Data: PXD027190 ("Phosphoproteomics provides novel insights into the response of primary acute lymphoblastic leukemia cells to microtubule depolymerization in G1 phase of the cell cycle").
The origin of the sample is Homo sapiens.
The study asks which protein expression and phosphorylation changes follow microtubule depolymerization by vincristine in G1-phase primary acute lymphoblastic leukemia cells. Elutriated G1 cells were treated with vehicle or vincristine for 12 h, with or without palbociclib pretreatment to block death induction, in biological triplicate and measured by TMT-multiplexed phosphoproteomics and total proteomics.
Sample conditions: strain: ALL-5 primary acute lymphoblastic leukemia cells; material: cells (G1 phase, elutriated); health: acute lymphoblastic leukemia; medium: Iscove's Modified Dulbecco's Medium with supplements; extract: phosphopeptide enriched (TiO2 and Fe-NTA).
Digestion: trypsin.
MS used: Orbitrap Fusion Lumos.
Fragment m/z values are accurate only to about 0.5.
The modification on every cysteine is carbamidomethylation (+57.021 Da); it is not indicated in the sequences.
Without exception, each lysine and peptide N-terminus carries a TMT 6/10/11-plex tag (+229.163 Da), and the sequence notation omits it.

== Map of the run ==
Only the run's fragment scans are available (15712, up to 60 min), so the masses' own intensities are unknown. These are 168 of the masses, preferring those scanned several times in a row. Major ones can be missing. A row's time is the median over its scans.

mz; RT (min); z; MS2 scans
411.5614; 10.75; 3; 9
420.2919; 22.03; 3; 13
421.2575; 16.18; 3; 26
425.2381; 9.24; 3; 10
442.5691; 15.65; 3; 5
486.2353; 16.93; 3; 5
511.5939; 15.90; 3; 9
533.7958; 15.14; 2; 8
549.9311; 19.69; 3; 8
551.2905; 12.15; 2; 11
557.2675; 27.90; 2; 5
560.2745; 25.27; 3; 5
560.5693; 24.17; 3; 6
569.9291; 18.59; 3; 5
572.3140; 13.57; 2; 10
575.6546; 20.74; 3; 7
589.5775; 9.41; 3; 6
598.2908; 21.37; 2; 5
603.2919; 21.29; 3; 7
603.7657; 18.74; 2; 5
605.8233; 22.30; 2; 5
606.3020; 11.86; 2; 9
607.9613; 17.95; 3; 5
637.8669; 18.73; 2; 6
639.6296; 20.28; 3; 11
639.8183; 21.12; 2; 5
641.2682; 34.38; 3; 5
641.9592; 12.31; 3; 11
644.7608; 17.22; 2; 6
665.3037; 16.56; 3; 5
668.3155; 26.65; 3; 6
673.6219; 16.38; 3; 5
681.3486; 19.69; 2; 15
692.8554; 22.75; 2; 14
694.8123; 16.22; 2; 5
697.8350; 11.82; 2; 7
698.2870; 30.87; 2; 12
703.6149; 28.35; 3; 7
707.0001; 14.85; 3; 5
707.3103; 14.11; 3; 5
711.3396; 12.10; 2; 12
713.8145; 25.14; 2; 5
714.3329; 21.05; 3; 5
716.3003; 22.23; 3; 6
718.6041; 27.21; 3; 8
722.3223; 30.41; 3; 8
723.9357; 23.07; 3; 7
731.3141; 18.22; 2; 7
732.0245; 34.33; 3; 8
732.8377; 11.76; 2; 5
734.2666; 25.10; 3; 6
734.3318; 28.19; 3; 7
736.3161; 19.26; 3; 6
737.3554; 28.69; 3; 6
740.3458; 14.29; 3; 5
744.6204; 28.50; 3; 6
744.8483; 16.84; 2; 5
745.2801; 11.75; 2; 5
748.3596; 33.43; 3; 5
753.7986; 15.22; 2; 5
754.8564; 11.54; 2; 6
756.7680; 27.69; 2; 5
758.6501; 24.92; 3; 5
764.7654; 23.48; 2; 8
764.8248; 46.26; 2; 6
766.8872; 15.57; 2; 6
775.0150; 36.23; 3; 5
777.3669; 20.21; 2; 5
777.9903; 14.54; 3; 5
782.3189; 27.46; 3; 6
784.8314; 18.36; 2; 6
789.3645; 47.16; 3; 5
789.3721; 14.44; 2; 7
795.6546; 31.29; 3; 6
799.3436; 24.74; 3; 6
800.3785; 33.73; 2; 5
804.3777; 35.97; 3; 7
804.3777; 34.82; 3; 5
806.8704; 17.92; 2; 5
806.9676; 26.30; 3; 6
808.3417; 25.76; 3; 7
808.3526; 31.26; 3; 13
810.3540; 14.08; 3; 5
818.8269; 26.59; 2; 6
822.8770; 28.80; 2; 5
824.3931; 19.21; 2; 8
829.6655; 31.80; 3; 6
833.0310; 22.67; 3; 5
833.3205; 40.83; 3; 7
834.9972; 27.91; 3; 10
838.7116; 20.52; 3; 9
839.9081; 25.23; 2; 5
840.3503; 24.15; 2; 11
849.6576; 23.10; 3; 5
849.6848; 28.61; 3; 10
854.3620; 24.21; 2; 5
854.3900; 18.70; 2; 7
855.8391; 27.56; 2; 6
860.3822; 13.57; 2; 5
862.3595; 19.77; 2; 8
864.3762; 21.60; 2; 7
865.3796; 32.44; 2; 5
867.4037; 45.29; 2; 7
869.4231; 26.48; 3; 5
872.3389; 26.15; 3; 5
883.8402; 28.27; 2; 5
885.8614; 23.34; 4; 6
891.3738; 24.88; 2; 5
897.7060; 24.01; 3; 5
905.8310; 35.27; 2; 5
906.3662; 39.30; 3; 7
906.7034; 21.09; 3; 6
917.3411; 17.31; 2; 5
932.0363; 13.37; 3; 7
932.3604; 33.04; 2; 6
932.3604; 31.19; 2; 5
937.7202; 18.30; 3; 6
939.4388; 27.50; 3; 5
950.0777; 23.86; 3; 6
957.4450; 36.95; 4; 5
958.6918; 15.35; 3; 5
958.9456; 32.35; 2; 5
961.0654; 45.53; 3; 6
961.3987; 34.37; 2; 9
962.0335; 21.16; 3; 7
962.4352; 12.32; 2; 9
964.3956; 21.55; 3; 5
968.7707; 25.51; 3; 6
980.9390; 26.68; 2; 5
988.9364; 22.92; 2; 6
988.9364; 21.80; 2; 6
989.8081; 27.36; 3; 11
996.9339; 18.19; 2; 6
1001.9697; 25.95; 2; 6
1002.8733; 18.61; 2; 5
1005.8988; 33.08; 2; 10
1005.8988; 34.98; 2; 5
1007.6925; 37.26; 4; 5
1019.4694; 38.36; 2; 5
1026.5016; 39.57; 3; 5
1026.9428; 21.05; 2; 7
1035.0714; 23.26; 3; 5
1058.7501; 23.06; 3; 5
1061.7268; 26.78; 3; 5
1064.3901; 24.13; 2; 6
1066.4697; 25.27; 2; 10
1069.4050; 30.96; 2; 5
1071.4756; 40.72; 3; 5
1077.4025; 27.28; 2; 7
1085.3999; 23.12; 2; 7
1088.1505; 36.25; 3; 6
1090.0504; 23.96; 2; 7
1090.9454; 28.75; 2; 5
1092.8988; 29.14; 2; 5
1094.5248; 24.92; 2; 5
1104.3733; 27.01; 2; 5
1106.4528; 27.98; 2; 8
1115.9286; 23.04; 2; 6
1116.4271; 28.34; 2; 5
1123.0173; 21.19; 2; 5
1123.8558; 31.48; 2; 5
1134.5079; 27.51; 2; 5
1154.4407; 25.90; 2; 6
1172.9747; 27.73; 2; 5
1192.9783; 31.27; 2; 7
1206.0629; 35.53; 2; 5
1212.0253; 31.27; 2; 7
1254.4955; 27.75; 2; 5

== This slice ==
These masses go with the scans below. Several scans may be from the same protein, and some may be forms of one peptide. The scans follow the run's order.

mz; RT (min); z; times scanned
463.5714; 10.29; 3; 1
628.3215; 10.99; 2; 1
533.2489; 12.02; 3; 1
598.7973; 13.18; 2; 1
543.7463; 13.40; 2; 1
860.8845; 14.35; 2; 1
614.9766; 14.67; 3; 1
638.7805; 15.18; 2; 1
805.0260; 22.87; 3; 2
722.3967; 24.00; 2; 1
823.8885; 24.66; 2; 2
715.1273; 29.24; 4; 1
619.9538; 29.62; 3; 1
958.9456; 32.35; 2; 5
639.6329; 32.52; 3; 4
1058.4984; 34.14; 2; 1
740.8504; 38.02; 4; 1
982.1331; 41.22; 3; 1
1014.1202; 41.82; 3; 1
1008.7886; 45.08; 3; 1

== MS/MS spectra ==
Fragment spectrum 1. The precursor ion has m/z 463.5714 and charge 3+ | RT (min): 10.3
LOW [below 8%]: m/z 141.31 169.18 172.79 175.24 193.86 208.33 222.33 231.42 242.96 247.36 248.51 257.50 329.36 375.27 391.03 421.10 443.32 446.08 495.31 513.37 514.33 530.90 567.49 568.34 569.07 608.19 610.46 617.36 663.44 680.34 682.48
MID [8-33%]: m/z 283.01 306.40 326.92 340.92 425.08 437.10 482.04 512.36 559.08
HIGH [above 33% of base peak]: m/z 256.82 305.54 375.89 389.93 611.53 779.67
Top candidate: RGS(ph)PAPANPGR (99%)
Fragment matches:
175.24	y1
329.36	y3
514.33	y5
611.53	y6
682.48	y7
779.67	y8
193.86	b1++
610.46	b3
389.93	b5++
608.19	b10++
512.36	b3-H3PO4
256.82	b3-H3PO4++
305.54	b4-H3PO4++
340.92	b5-H3PO4++
482.04	b8-H3PO4++
559.08	b10-H3PO4++
425.08	b7-H3PO4++ or y9-H3PO4++
513.37	b3-H3PO4 M+1

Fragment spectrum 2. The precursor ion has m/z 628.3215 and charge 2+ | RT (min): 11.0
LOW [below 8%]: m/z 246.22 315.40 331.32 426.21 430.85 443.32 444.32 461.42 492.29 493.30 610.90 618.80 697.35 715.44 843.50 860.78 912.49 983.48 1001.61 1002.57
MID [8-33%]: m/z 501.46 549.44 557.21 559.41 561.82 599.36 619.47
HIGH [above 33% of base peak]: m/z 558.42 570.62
Top candidate: TIDRQS(ph)AR (99%)
Fragment matches:
246.22	y2
715.44	b4
843.50	b5
443.32	y4-H3PO4
599.36	y5-H3PO4
912.49	b6-H3PO4
983.48	b7-H3PO4
492.29	b7-H3PO4++
619.47	precursor-H2O++

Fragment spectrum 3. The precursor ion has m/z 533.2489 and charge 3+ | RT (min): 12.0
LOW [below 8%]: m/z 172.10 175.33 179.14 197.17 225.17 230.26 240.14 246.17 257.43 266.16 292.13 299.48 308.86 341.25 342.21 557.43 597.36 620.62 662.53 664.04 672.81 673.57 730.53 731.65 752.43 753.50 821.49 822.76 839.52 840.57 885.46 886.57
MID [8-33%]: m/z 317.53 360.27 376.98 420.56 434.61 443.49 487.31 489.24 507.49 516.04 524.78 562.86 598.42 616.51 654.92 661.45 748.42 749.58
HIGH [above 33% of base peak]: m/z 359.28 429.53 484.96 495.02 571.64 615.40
Top candidate: SQS(ph)FSHQQPSR (55%); S(ph)QSFSHQQPSR (40%)
The site of the modification is ambiguous.
Fragment matches (top candidate):
175.33	y1
359.28	y3
487.31	y4
615.40	y5
752.43	y6
376.98	y6++
839.52	y7
420.56	y7++
341.25	y3-H2O
597.36	y5-H2O
598.42	y5-NH3
821.49	y7-H2O
484.96	y8-H2O++
661.45	b4-H3PO4
748.42	b5-H3PO4
885.46	b6-H3PO4
443.49	b6-H3PO4++
507.49	b7-H3PO4++
571.64	b8-H3PO4++
360.27	y3 M+1
616.51	y5 M+1
662.53	b4-H3PO4 M+1
749.58	b5-H3PO4 M+1
753.50	y6 M+1
840.57	y7 M+1

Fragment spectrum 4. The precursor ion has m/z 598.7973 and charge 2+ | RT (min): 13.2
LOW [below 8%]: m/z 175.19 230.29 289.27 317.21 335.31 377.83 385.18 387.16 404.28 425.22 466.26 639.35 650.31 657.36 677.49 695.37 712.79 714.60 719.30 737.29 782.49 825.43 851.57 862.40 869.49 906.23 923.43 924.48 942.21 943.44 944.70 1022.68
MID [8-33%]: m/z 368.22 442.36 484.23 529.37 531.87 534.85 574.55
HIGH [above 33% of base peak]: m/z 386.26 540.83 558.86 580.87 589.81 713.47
Top candidate: SS(ph)PSSPAVR (98%)
Fragment matches:
175.19	y1
442.36	y4
529.37	y5
713.47	y7
317.21	b1
484.23	b2
923.43	b7
1022.68	b8
425.22	y4-NH3
695.37	y7-H2O
782.49	y8-H3PO4
862.40	y8-H2O
386.26	b2-H3PO4
466.26	b2-H2O
650.31	b4-H2O
657.36	b5-H3PO4
737.29	b5-H2O
825.43	b7-H3PO4
924.48	b8-H3PO4
289.27	a1
589.81	precursor-H2O++
387.16	b2-H3PO4 M+1
714.60	y7 M+1

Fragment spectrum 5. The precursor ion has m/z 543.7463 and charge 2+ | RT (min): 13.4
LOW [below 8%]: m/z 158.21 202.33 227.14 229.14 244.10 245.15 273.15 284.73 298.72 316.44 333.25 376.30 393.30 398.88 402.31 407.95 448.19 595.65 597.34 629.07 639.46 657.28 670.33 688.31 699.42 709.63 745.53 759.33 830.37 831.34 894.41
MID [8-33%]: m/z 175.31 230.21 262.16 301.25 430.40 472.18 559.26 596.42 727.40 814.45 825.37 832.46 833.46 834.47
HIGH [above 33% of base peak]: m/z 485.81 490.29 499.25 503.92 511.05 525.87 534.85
Top candidate: AES(ph)PMSR (99%)
Fragment matches:
175.31	y1
262.16	y2
393.30	y3
490.29	y4
657.28	y5
301.25	b1
430.40	b2
825.37	b5
158.21	y1-NH3
244.10	y2-H2O
245.15	y2-NH3
376.30	y3-NH3
472.18	y4-H2O
559.26	y5-H3PO4
688.31	y6-H3PO4
499.25	b3-H3PO4
596.42	b4-H3PO4
727.40	b5-H3PO4
814.45	b6-H3PO4
894.41	b6-H2O
273.15	a1
402.31	a2
534.85	precursor-H2O++

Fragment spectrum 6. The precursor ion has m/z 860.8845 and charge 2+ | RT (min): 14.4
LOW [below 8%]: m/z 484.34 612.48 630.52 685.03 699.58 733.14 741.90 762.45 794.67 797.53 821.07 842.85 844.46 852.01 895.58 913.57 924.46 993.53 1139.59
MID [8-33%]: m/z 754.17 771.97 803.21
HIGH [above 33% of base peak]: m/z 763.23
Top candidate: QGS(ph)GRES(ph)PSLASR (60%); QGS(ph)GRESPSLAS(ph)R (10%); QGS(ph)GRESPS(ph)LASR (10%)
The site of the modification is ambiguous.
Fragment matches (top candidate):
630.52	y6
797.53	y7
924.46	b6
612.48	y6-H2O
699.58	y7-H3PO4
484.34	b3-H3PO4
993.53	b7-H3PO4
852.01	precursor-H2O++

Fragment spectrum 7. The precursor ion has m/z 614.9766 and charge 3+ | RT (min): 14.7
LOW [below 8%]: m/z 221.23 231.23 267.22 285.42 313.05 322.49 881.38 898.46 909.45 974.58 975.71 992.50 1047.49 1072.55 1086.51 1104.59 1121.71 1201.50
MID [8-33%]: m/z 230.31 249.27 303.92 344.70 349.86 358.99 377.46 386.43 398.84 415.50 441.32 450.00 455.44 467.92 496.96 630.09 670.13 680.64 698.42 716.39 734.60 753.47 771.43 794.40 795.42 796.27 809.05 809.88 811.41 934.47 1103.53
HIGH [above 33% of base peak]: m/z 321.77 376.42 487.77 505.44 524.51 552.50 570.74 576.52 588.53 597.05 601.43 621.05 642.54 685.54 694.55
Top candidate: RGS(ph)GELYEHEK (99%)
Fragment matches:
376.42	y1
505.44	y2
642.54	y3
321.77	y3++
771.43	y4
934.47	y5
1047.49	y6
524.51	y6++
386.43	b1
796.27	b5
398.84	b5++
909.45	b6
455.44	b6++
1072.55	b7
1201.50	b8
601.43	b8++
670.13	b9++
734.60	b10++
753.47	y4-H2O
680.64	y10-H3PO4++
285.42	b4-H3PO4++
698.42	b5-H3PO4
349.86	b5-H3PO4++
974.58	b7-H3PO4
487.77	b7-H3PO4++
1103.53	b8-H3PO4
552.50	b8-H3PO4++
621.05	b9-H3PO4++
685.54	b10-H3PO4++
415.50	a2
467.92	y5++ or y9+++
975.71	b7-H3PO4 M+1
1104.59	b8-H3PO4 M+1

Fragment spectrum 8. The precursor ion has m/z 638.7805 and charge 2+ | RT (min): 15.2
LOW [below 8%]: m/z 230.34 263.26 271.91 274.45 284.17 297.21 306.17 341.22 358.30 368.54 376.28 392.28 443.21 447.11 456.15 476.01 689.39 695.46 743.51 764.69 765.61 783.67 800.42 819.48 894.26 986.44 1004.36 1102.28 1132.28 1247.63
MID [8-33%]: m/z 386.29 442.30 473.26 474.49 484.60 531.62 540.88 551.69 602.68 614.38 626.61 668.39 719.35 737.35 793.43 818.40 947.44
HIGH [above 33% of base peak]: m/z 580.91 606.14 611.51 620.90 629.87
Top candidate: SS(ph)PSS(ph)PAVR (70%); S(ph)SPSS(ph)PAVR (25%)
The site of the modification is ambiguous.
Fragment matches (top candidate):
442.30	y4
793.43	y7
668.39	b4
695.46	y7-H3PO4
386.29	b2-H3PO4
737.35	b5-H3PO4
456.15	a2
629.87	precursor-H2O++
443.21	y4 M+1

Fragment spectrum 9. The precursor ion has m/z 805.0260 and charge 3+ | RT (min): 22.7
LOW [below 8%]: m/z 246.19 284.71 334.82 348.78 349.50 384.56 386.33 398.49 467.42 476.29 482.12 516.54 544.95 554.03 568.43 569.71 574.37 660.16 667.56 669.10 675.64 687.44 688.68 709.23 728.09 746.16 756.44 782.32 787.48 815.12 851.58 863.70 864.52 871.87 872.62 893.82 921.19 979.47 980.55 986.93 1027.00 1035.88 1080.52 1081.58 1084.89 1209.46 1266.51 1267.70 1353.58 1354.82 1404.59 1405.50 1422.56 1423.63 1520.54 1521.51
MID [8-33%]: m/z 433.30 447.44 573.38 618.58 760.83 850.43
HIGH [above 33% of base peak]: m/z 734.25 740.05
Top candidate: RIS(ph)QVS(ph)SGETEYNPTEAR (65%); RIS(ph)QVSS(ph)GETEYNPTEAR (35%)
The site of the modification is ambiguous.
Fragment matches (top candidate):
246.19	y2
573.38	y5
687.44	y6
850.43	y7
979.47	y8
1080.52	y9
1266.51	y11
1353.58	y12
1520.54	y13
760.83	y13++
386.33	b1
447.44	b5++
667.56	b9++
782.32	b11++
1422.56	y13-H3PO4
568.43	b3-H3PO4
348.78	b4-H3PO4++
398.49	b5-H3PO4++
482.12	b6-H3PO4++
618.58	b9-H3PO4++
815.12	b12-H3PO4++
871.87	b13-H3PO4++
1035.88	b16-H3PO4++
851.58	y7 M+1
980.55	y8 M+1
1081.58	y9 M+1
1267.70	y11 M+1

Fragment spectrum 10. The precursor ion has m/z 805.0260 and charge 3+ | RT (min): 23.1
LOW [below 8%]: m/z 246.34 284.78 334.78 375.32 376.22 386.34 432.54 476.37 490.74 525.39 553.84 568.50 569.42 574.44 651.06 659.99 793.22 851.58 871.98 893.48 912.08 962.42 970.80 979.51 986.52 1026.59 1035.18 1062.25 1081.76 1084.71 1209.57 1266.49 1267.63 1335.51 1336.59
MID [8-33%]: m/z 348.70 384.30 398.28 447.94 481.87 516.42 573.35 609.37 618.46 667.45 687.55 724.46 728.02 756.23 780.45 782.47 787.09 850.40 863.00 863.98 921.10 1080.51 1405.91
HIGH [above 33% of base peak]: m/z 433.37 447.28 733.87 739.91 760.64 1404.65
Top candidate: RIS(ph)QVSS(ph)GETEYNPTEAR (60%); RIS(ph)QVS(ph)SGETEYNPTEAR (35%)
The site of the modification is ambiguous.
Fragment matches (top candidate):
246.34	y2
375.32	y3
476.37	y4
573.35	y5
687.55	y6
850.40	y7
979.51	y8
1080.51	y9
1209.57	y10
1266.49	y11
760.64	y13++
386.34	b1
893.48	b5
447.28	b5++
667.45	b9++
782.47	b11++
921.10	b13++
1084.71	b16++
1335.51	y12-H3PO4
568.50	b3-H3PO4
284.78	b3-H3PO4++
348.70	b4-H3PO4++
525.39	b7-H3PO4++
553.84	b8-H3PO4++
618.46	b9-H3PO4++
1336.59	b10-H3PO4
871.98	b13-H3PO4++
912.08	b13-H2O++
851.58	y7 M+1
1267.63	y11 M+1

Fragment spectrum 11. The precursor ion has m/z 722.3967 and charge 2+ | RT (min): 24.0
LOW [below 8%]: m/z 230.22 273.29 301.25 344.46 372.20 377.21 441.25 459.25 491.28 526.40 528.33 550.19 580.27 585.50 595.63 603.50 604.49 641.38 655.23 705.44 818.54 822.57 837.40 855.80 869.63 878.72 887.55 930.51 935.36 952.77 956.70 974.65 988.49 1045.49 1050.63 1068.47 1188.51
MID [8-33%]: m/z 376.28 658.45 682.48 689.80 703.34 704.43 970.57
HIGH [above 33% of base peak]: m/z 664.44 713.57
Top candidate: AASS(ph)LTIDK (95%)
Fragment matches:
376.28	y1
491.28	y2
604.49	y3
818.54	y5
301.25	b1
372.20	b2
459.25	b3
1068.47	b8
887.55	y6-H3PO4
974.65	y7-H3PO4
441.25	b3-H2O
528.33	b4-H3PO4
641.38	b5-H3PO4
970.57	b8-H3PO4
273.29	a1
713.57	precursor-H2O++
377.21	y1 M+1

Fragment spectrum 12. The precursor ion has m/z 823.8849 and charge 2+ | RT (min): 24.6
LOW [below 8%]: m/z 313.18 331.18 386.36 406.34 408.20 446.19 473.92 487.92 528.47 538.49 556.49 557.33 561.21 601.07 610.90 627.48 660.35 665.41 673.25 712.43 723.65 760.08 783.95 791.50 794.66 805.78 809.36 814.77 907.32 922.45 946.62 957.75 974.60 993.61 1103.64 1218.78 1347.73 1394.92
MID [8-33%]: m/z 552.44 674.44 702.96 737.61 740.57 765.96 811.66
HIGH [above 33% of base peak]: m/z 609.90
Top candidate: RGIAIAYEDEGS(ph)G (99%)
Fragment matches:
386.36	b1
556.49	b3
627.48	b4
740.57	b5
811.66	b6
406.34	b6++
974.60	b7
487.92	b7++
1103.64	b8
552.44	b8++
1218.78	b9
609.90	b9++
1347.73	b10
674.44	b10++
702.96	b11++
331.18	y4-H3PO4
446.19	y5-H3PO4
809.36	y8-H3PO4
922.45	y9-H3PO4
993.61	y10-H3PO4
723.65	b5-NH3
794.66	b6-NH3
737.61	b12-H3PO4++
528.47	a3
712.43	a5
557.33	b3 M+1

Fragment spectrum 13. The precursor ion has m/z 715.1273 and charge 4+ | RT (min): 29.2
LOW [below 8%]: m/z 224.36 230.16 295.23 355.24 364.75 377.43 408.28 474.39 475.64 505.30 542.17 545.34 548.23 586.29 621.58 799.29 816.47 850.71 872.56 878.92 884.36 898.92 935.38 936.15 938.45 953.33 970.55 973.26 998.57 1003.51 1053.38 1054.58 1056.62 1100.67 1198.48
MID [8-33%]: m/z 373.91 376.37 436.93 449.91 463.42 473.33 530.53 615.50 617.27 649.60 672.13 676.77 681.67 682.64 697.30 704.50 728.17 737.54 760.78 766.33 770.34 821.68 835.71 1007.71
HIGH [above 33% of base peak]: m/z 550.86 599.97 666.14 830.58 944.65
Top candidate: EKEVDGLLTSEPMGS(ph)PVSSK (95%)
Fragment matches:
376.37	y1
463.42	y2
649.60	y4
373.91	y5++
970.55	y7
599.97	y9++
530.53	b5++
672.13	b8++
830.58	b11++
878.92	b12++
973.26	b14++
872.56	y7-H3PO4
436.93	y7-H3PO4++
1003.51	y8-H3PO4
1100.67	y9-H3PO4
821.68	b11-H2O++
615.50	b7++ or y10-H3PO4++
766.33	b10++ or y13-H3PO4++
944.65	b4 or b13++
377.43	y1 M+1

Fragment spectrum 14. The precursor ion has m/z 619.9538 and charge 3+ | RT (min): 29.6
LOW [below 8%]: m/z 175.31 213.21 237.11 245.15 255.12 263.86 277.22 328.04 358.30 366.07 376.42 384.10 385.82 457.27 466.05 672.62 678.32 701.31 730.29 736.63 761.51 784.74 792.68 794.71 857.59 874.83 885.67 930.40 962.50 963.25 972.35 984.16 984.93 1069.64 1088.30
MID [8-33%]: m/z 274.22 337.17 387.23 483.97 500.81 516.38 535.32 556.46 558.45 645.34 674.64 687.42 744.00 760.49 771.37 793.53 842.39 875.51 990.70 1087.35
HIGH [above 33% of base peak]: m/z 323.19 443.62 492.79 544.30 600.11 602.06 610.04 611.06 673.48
Top candidate: QVS(ph)FPDDDEEIVR (99%)
Fragment matches:
175.31	y1
274.22	y2
387.23	y3
516.38	y4
645.34	y5
323.19	y5++
760.49	y6
875.51	y7
990.70	y8
1087.35	y9
544.30	y9++
701.31	y11++
358.30	b1
457.27	b2
771.37	b4
842.39	b12++
535.32	y9-H2O++
673.48	b4-H3PO4
443.62	b6-H3PO4++
500.81	b7-H3PO4++
558.45	b8-H3PO4++
687.42	b10-H3PO4++
744.00	b11-H3PO4++
674.64	b4-H3PO4 M+1
761.51	y6 M+1
1088.30	y9 M+1

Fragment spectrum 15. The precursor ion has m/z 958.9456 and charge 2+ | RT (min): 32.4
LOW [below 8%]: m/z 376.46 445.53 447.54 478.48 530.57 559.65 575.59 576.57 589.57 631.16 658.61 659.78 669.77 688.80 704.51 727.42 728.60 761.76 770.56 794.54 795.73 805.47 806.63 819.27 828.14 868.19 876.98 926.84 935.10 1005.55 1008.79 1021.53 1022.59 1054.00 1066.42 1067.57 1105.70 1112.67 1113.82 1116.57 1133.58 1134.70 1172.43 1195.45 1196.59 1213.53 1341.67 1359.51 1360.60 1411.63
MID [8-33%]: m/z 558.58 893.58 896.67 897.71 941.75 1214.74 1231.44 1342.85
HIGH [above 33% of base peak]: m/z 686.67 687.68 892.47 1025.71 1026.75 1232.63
Top candidate: TNLQPLESTQS(ph)QDF (99%)
Fragment matches:
704.51	y5
805.47	y6
892.47	y7
1021.53	y8
1134.70	y9
1231.44	y10
445.53	b2
558.58	b3
686.67	b4
896.67	b6
1025.71	b7
1112.67	b8
478.48	y4-H3PO4
794.54	y7-H3PO4
1116.57	y9-H2O
1133.58	y10-H3PO4
1214.74	y10-NH3
1342.85	y11-NH3
1008.79	b7-NH3
530.57	a3
658.61	a4
559.65	b3 M+1
687.68	b4 M+1
893.58	y7 M+1

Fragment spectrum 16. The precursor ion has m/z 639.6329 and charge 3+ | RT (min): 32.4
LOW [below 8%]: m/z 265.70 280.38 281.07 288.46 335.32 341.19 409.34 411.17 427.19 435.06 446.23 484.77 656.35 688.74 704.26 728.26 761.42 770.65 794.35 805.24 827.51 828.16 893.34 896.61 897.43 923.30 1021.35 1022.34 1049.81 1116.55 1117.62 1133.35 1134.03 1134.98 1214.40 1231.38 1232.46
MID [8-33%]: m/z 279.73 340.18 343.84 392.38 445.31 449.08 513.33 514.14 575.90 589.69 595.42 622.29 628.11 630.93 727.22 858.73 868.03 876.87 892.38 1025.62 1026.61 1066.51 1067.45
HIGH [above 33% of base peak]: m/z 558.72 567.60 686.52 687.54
Same neutral mass as scan 15, in a different charge state and at about the same time. The peaks in common include scan 15's b2, b4, b6, b7, y5, y6, y7 and y8.
Top candidate: TNLQPLESTQS(ph)QDF (90%); TNLQPLEST(ph)QSQDF (5%)
The site of the modification is ambiguous.
Fragment matches (top candidate):
281.07	y2
409.34	y3
704.26	y5
805.24	y6
892.38	y7
1021.35	y8
445.31	b2
686.52	b4
392.38	b5++
896.61	b6
1025.62	b7
513.33	b7++
876.87	b13++
794.35	y7-H3PO4
558.72	y9-H2O++
827.51	b13-H3PO4++
279.73	b3++ or y4-H2O++
343.84	b4++ or y5-H2O++
446.23	b2 M+1
687.54	b4 M+1
893.34	y7 M+1
1026.61	b7 M+1

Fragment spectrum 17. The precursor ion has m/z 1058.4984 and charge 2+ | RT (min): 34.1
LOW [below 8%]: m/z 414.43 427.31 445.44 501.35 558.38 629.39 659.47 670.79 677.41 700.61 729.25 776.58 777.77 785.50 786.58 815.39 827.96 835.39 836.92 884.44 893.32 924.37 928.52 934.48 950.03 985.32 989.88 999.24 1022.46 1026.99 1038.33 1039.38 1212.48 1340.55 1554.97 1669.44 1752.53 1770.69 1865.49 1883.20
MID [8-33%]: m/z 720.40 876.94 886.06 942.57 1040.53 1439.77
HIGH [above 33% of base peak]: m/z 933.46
Top candidate: LASQADS(ph)TEQVDDTILT (90%); LASQADST(ph)EQVDDTILT (10%)
The site of the modification is ambiguous.
Fragment matches (top candidate):
677.41	y6
501.35	b3
629.39	b4
700.61	b5
815.39	b6
1212.48	b9
1340.55	b10
1439.77	b11
1770.69	b14
884.44	b7-H3PO4
985.32	b8-H3PO4
1752.53	b14-H2O

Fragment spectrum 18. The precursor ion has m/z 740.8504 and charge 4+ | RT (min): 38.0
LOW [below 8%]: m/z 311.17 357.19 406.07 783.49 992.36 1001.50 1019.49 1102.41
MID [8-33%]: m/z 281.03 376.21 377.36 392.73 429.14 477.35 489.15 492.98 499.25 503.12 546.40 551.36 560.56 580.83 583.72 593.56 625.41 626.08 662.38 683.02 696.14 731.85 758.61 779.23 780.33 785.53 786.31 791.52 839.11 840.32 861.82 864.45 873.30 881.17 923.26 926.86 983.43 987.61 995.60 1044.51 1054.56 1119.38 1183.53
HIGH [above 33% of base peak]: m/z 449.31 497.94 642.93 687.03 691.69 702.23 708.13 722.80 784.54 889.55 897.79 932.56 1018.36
Top candidate: IVTVAAISQDS(ph)NPATPNVSTNM(ox)EEF (50%); IVTVAAISQDSNPAT(ph)PNVSTNM(ox)EEF (20%); IVTVAAIS(ph)QDSNPATPNVSTNM(ox)EEF (15%)
The site of the modification is ambiguous.
Fragment matches (top candidate):
873.30	y7
1183.53	y10
784.54	b6
897.79	b7
839.11	b14++
889.55	b15++
1044.51	b18++
406.07	y3-H2O
785.53	b6 M+1

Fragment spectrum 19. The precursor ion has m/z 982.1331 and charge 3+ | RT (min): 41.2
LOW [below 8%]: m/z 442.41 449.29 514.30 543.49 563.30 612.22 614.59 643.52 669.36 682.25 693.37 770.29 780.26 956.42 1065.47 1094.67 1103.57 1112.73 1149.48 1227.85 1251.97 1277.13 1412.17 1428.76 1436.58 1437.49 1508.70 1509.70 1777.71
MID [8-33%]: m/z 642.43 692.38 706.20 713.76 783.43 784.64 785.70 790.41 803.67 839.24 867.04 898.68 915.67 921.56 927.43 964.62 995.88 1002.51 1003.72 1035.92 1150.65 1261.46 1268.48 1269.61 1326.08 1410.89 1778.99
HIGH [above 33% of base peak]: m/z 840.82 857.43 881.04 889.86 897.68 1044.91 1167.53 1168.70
Top candidate: IVTVAAISQDS(ph)NPATPNVSTNMEEF (95%)
Fragment matches:
669.36	y5
770.29	y6
857.43	y7
956.42	y8
1167.53	y10
1268.48	y11
1436.58	y13
442.41	b2
543.49	b3
642.43	b4
784.64	b6
897.68	b7
1112.73	b9
1227.85	b10
1508.70	b12
803.67	b13++
839.24	b14++
889.86	b15++
1044.91	b18++
1261.46	b22++
1326.08	b23++
1149.48	y10-H2O
1150.65	y10-NH3
1094.67	b9-H2O
1410.89	b12-H3PO4
706.20	b12-H3PO4++
790.41	b14-H3PO4++
840.82	b15-H3PO4++
995.88	b18-H3PO4++
643.52	b4 M+1
785.70	b6 M+1
898.68	b7 M+1
1168.70	y10 M+1
1269.61	y11 M+1
1509.70	b12 M+1

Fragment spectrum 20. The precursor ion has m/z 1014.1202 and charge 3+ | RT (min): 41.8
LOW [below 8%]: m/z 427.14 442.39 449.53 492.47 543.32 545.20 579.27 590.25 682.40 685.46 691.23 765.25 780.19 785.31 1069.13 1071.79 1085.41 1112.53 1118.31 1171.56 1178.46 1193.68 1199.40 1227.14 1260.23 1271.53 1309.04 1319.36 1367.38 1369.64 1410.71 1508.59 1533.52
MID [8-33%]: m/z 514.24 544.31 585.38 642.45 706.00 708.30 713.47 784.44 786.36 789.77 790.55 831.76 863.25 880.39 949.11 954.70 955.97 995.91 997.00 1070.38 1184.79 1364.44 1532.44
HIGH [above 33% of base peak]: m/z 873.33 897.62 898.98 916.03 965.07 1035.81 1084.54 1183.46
Against scan 19, the neutral mass is about 95.96 Da heavier. Shared peaks include scan 19's b2, b3, b4, b6, b7, b9 and b12. Shifted by that mass, divided by the ion's charge: that scan's b22++ to 1309.04, y11 to 1364.44, y13 to 1532.44.
Top candidate: IVTVAAISQDS(ph)NPAT(ph)PNVSTNM(ox)EEF (70%); IVTVAAIS(ph)QDSNPAT(ph)PNVSTNM(ox)EEF (25%)
The site of the modification is ambiguous.
Fragment matches (top candidate):
786.36	y6
873.33	y7
1183.46	y10
1364.44	y11
1532.44	y13
442.39	b2
543.32	b3
642.45	b4
713.47	b5
784.44	b6
897.62	b7
1112.53	b9
1508.59	b12
1084.54	b18++
1178.46	b20++
1309.04	b22++
955.97	y16-H2O++
1410.71	b12-H3PO4
706.00	b12-H3PO4++
789.77	b14-H3PO4++
880.39	b15-H3PO4++
1035.81	b18-H3PO4++
1260.23	b22-H3PO4++
685.46	a5
785.31	b6 M+1
1533.52	y13 M+1

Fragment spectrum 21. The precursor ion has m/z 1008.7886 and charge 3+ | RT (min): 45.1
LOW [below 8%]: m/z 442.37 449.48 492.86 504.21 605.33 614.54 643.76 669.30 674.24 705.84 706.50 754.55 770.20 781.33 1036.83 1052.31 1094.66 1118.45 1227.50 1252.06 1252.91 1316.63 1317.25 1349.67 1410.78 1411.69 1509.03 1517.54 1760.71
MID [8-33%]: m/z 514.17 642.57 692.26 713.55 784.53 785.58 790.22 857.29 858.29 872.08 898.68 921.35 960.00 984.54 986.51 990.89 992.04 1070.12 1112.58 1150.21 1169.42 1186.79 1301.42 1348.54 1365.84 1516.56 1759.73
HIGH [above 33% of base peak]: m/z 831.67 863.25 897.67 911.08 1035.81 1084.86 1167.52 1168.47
Compared with scan 19, this peptide measures about 79.97 Da heavier. Recurring here: scan 19's b4, b6, b7, b9, y5, y6, y7 and y10. Moved by the same mass, divided by the ion's charge: scan 19's b18++ to 1084.86, b22++ to 1301.42, b23++ to 1365.84, y11 to 1348.54, y13 to 1516.56.
Top candidate: IVTVAAISQDS(ph)NPAT(ph)PNVSTNMEEF (98%)
Fragment matches:
669.30	y5
770.20	y6
857.29	y7
1167.52	y10
1348.54	y11
1516.56	y13
442.37	b2
642.57	b4
713.55	b5
784.53	b6
897.67	b7
984.54	b8
492.86	b8++
1112.58	b9
1084.86	b18++
1301.42	b22++
1365.84	b23++
1094.66	b9-H2O
1410.78	b12-H3PO4
705.84	b12-H3PO4++
754.55	b13-H3PO4++
790.22	b14-H3PO4++
1035.81	b18-H3PO4++
1186.79	b21-H3PO4++
1252.06	b22-H3PO4++
1316.63	b23-H3PO4++
643.76	b4 M+1
785.58	b6 M+1
858.29	y7 M+1
898.68	b7 M+1
1168.47	y10 M+1
1349.67	y11 M+1
1411.69	b12-H3PO4 M+1
1517.54	y13 M+1

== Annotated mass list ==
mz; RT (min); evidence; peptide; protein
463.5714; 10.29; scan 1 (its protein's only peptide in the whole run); RGS(ph)PAPANPGR; RPS6KA4 (rests on one peptide)
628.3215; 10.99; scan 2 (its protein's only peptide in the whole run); TIDRQS(ph)AR; DNMBP (rests on one peptide)
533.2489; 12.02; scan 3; SQS(ph)FSHQQPSR (site uncertain); TRAPPC14
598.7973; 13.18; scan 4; SS(ph)PSSPAVR; TRAPPC14
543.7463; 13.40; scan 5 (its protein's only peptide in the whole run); AES(ph)PMSR; CCDC9B (rests on one peptide)
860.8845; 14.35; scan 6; QGS(ph)GRES(ph)PSLASR (site uncertain); ATXN2L
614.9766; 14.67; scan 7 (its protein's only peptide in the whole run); RGS(ph)GELYEHEK; PIK3CD (rests on one peptide)
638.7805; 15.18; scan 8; SS(ph)PSS(ph)PAVR (site uncertain); TRAPPC14
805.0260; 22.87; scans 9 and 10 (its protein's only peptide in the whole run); RIS(ph)QVS(ph)SGETEYNPTEAR (site uncertain); NBEAL2 (rests on one peptide)
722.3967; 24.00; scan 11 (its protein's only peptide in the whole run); AASS(ph)LTIDK; POU2AF1 (rests on one peptide)
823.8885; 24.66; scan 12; RGIAIAYEDEGS(ph)G; DPH2
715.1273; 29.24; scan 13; EKEVDGLLTSEPMGS(ph)PVSSK; ATXN2L
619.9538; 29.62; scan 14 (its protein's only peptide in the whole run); QVS(ph)FPDDDEEIVR; SPRED2 (rests on one peptide)
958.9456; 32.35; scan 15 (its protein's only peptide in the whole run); TNLQPLESTQS(ph)QDF; GINS2 (rests on one peptide)
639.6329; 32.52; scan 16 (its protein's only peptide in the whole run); TNLQPLESTQS(ph)QDF (site uncertain); GINS2 (rests on one peptide)
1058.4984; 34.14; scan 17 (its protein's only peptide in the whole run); LASQADS(ph)TEQVDDTILT (site uncertain); GCN1 (rests on one peptide)
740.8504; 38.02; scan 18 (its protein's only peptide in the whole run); IVTVAAISQDS(ph)NPATPNVSTNM(ox)EEF (site uncertain); SP4 (rests on one peptide)
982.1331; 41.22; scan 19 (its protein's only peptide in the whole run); IVTVAAISQDS(ph)NPATPNVSTNMEEF; SP4 (rests on one peptide)
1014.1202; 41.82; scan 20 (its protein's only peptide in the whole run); IVTVAAISQDS(ph)NPAT(ph)PNVSTNM(ox)EEF (site uncertain); SP4 (rests on one peptide)
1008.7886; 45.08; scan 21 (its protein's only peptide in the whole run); IVTVAAISQDS(ph)NPAT(ph)PNVSTNMEEF; SP4 (rests on one peptide)

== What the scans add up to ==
- Scans 3, 4 and 8: 2 peptides of Trafficking protein particle complex subunit 14 (TRAPPC14, Q8WVR3). These scans cover residues 494-502 and 515-525 of its 580 residues.
- Scans 6 and 13: 2 peptides of Ataxin-2-like protein (ATXN2L, Q8WWM7). These scans cover residues 333-345 and 580-599 of its 1075 residues.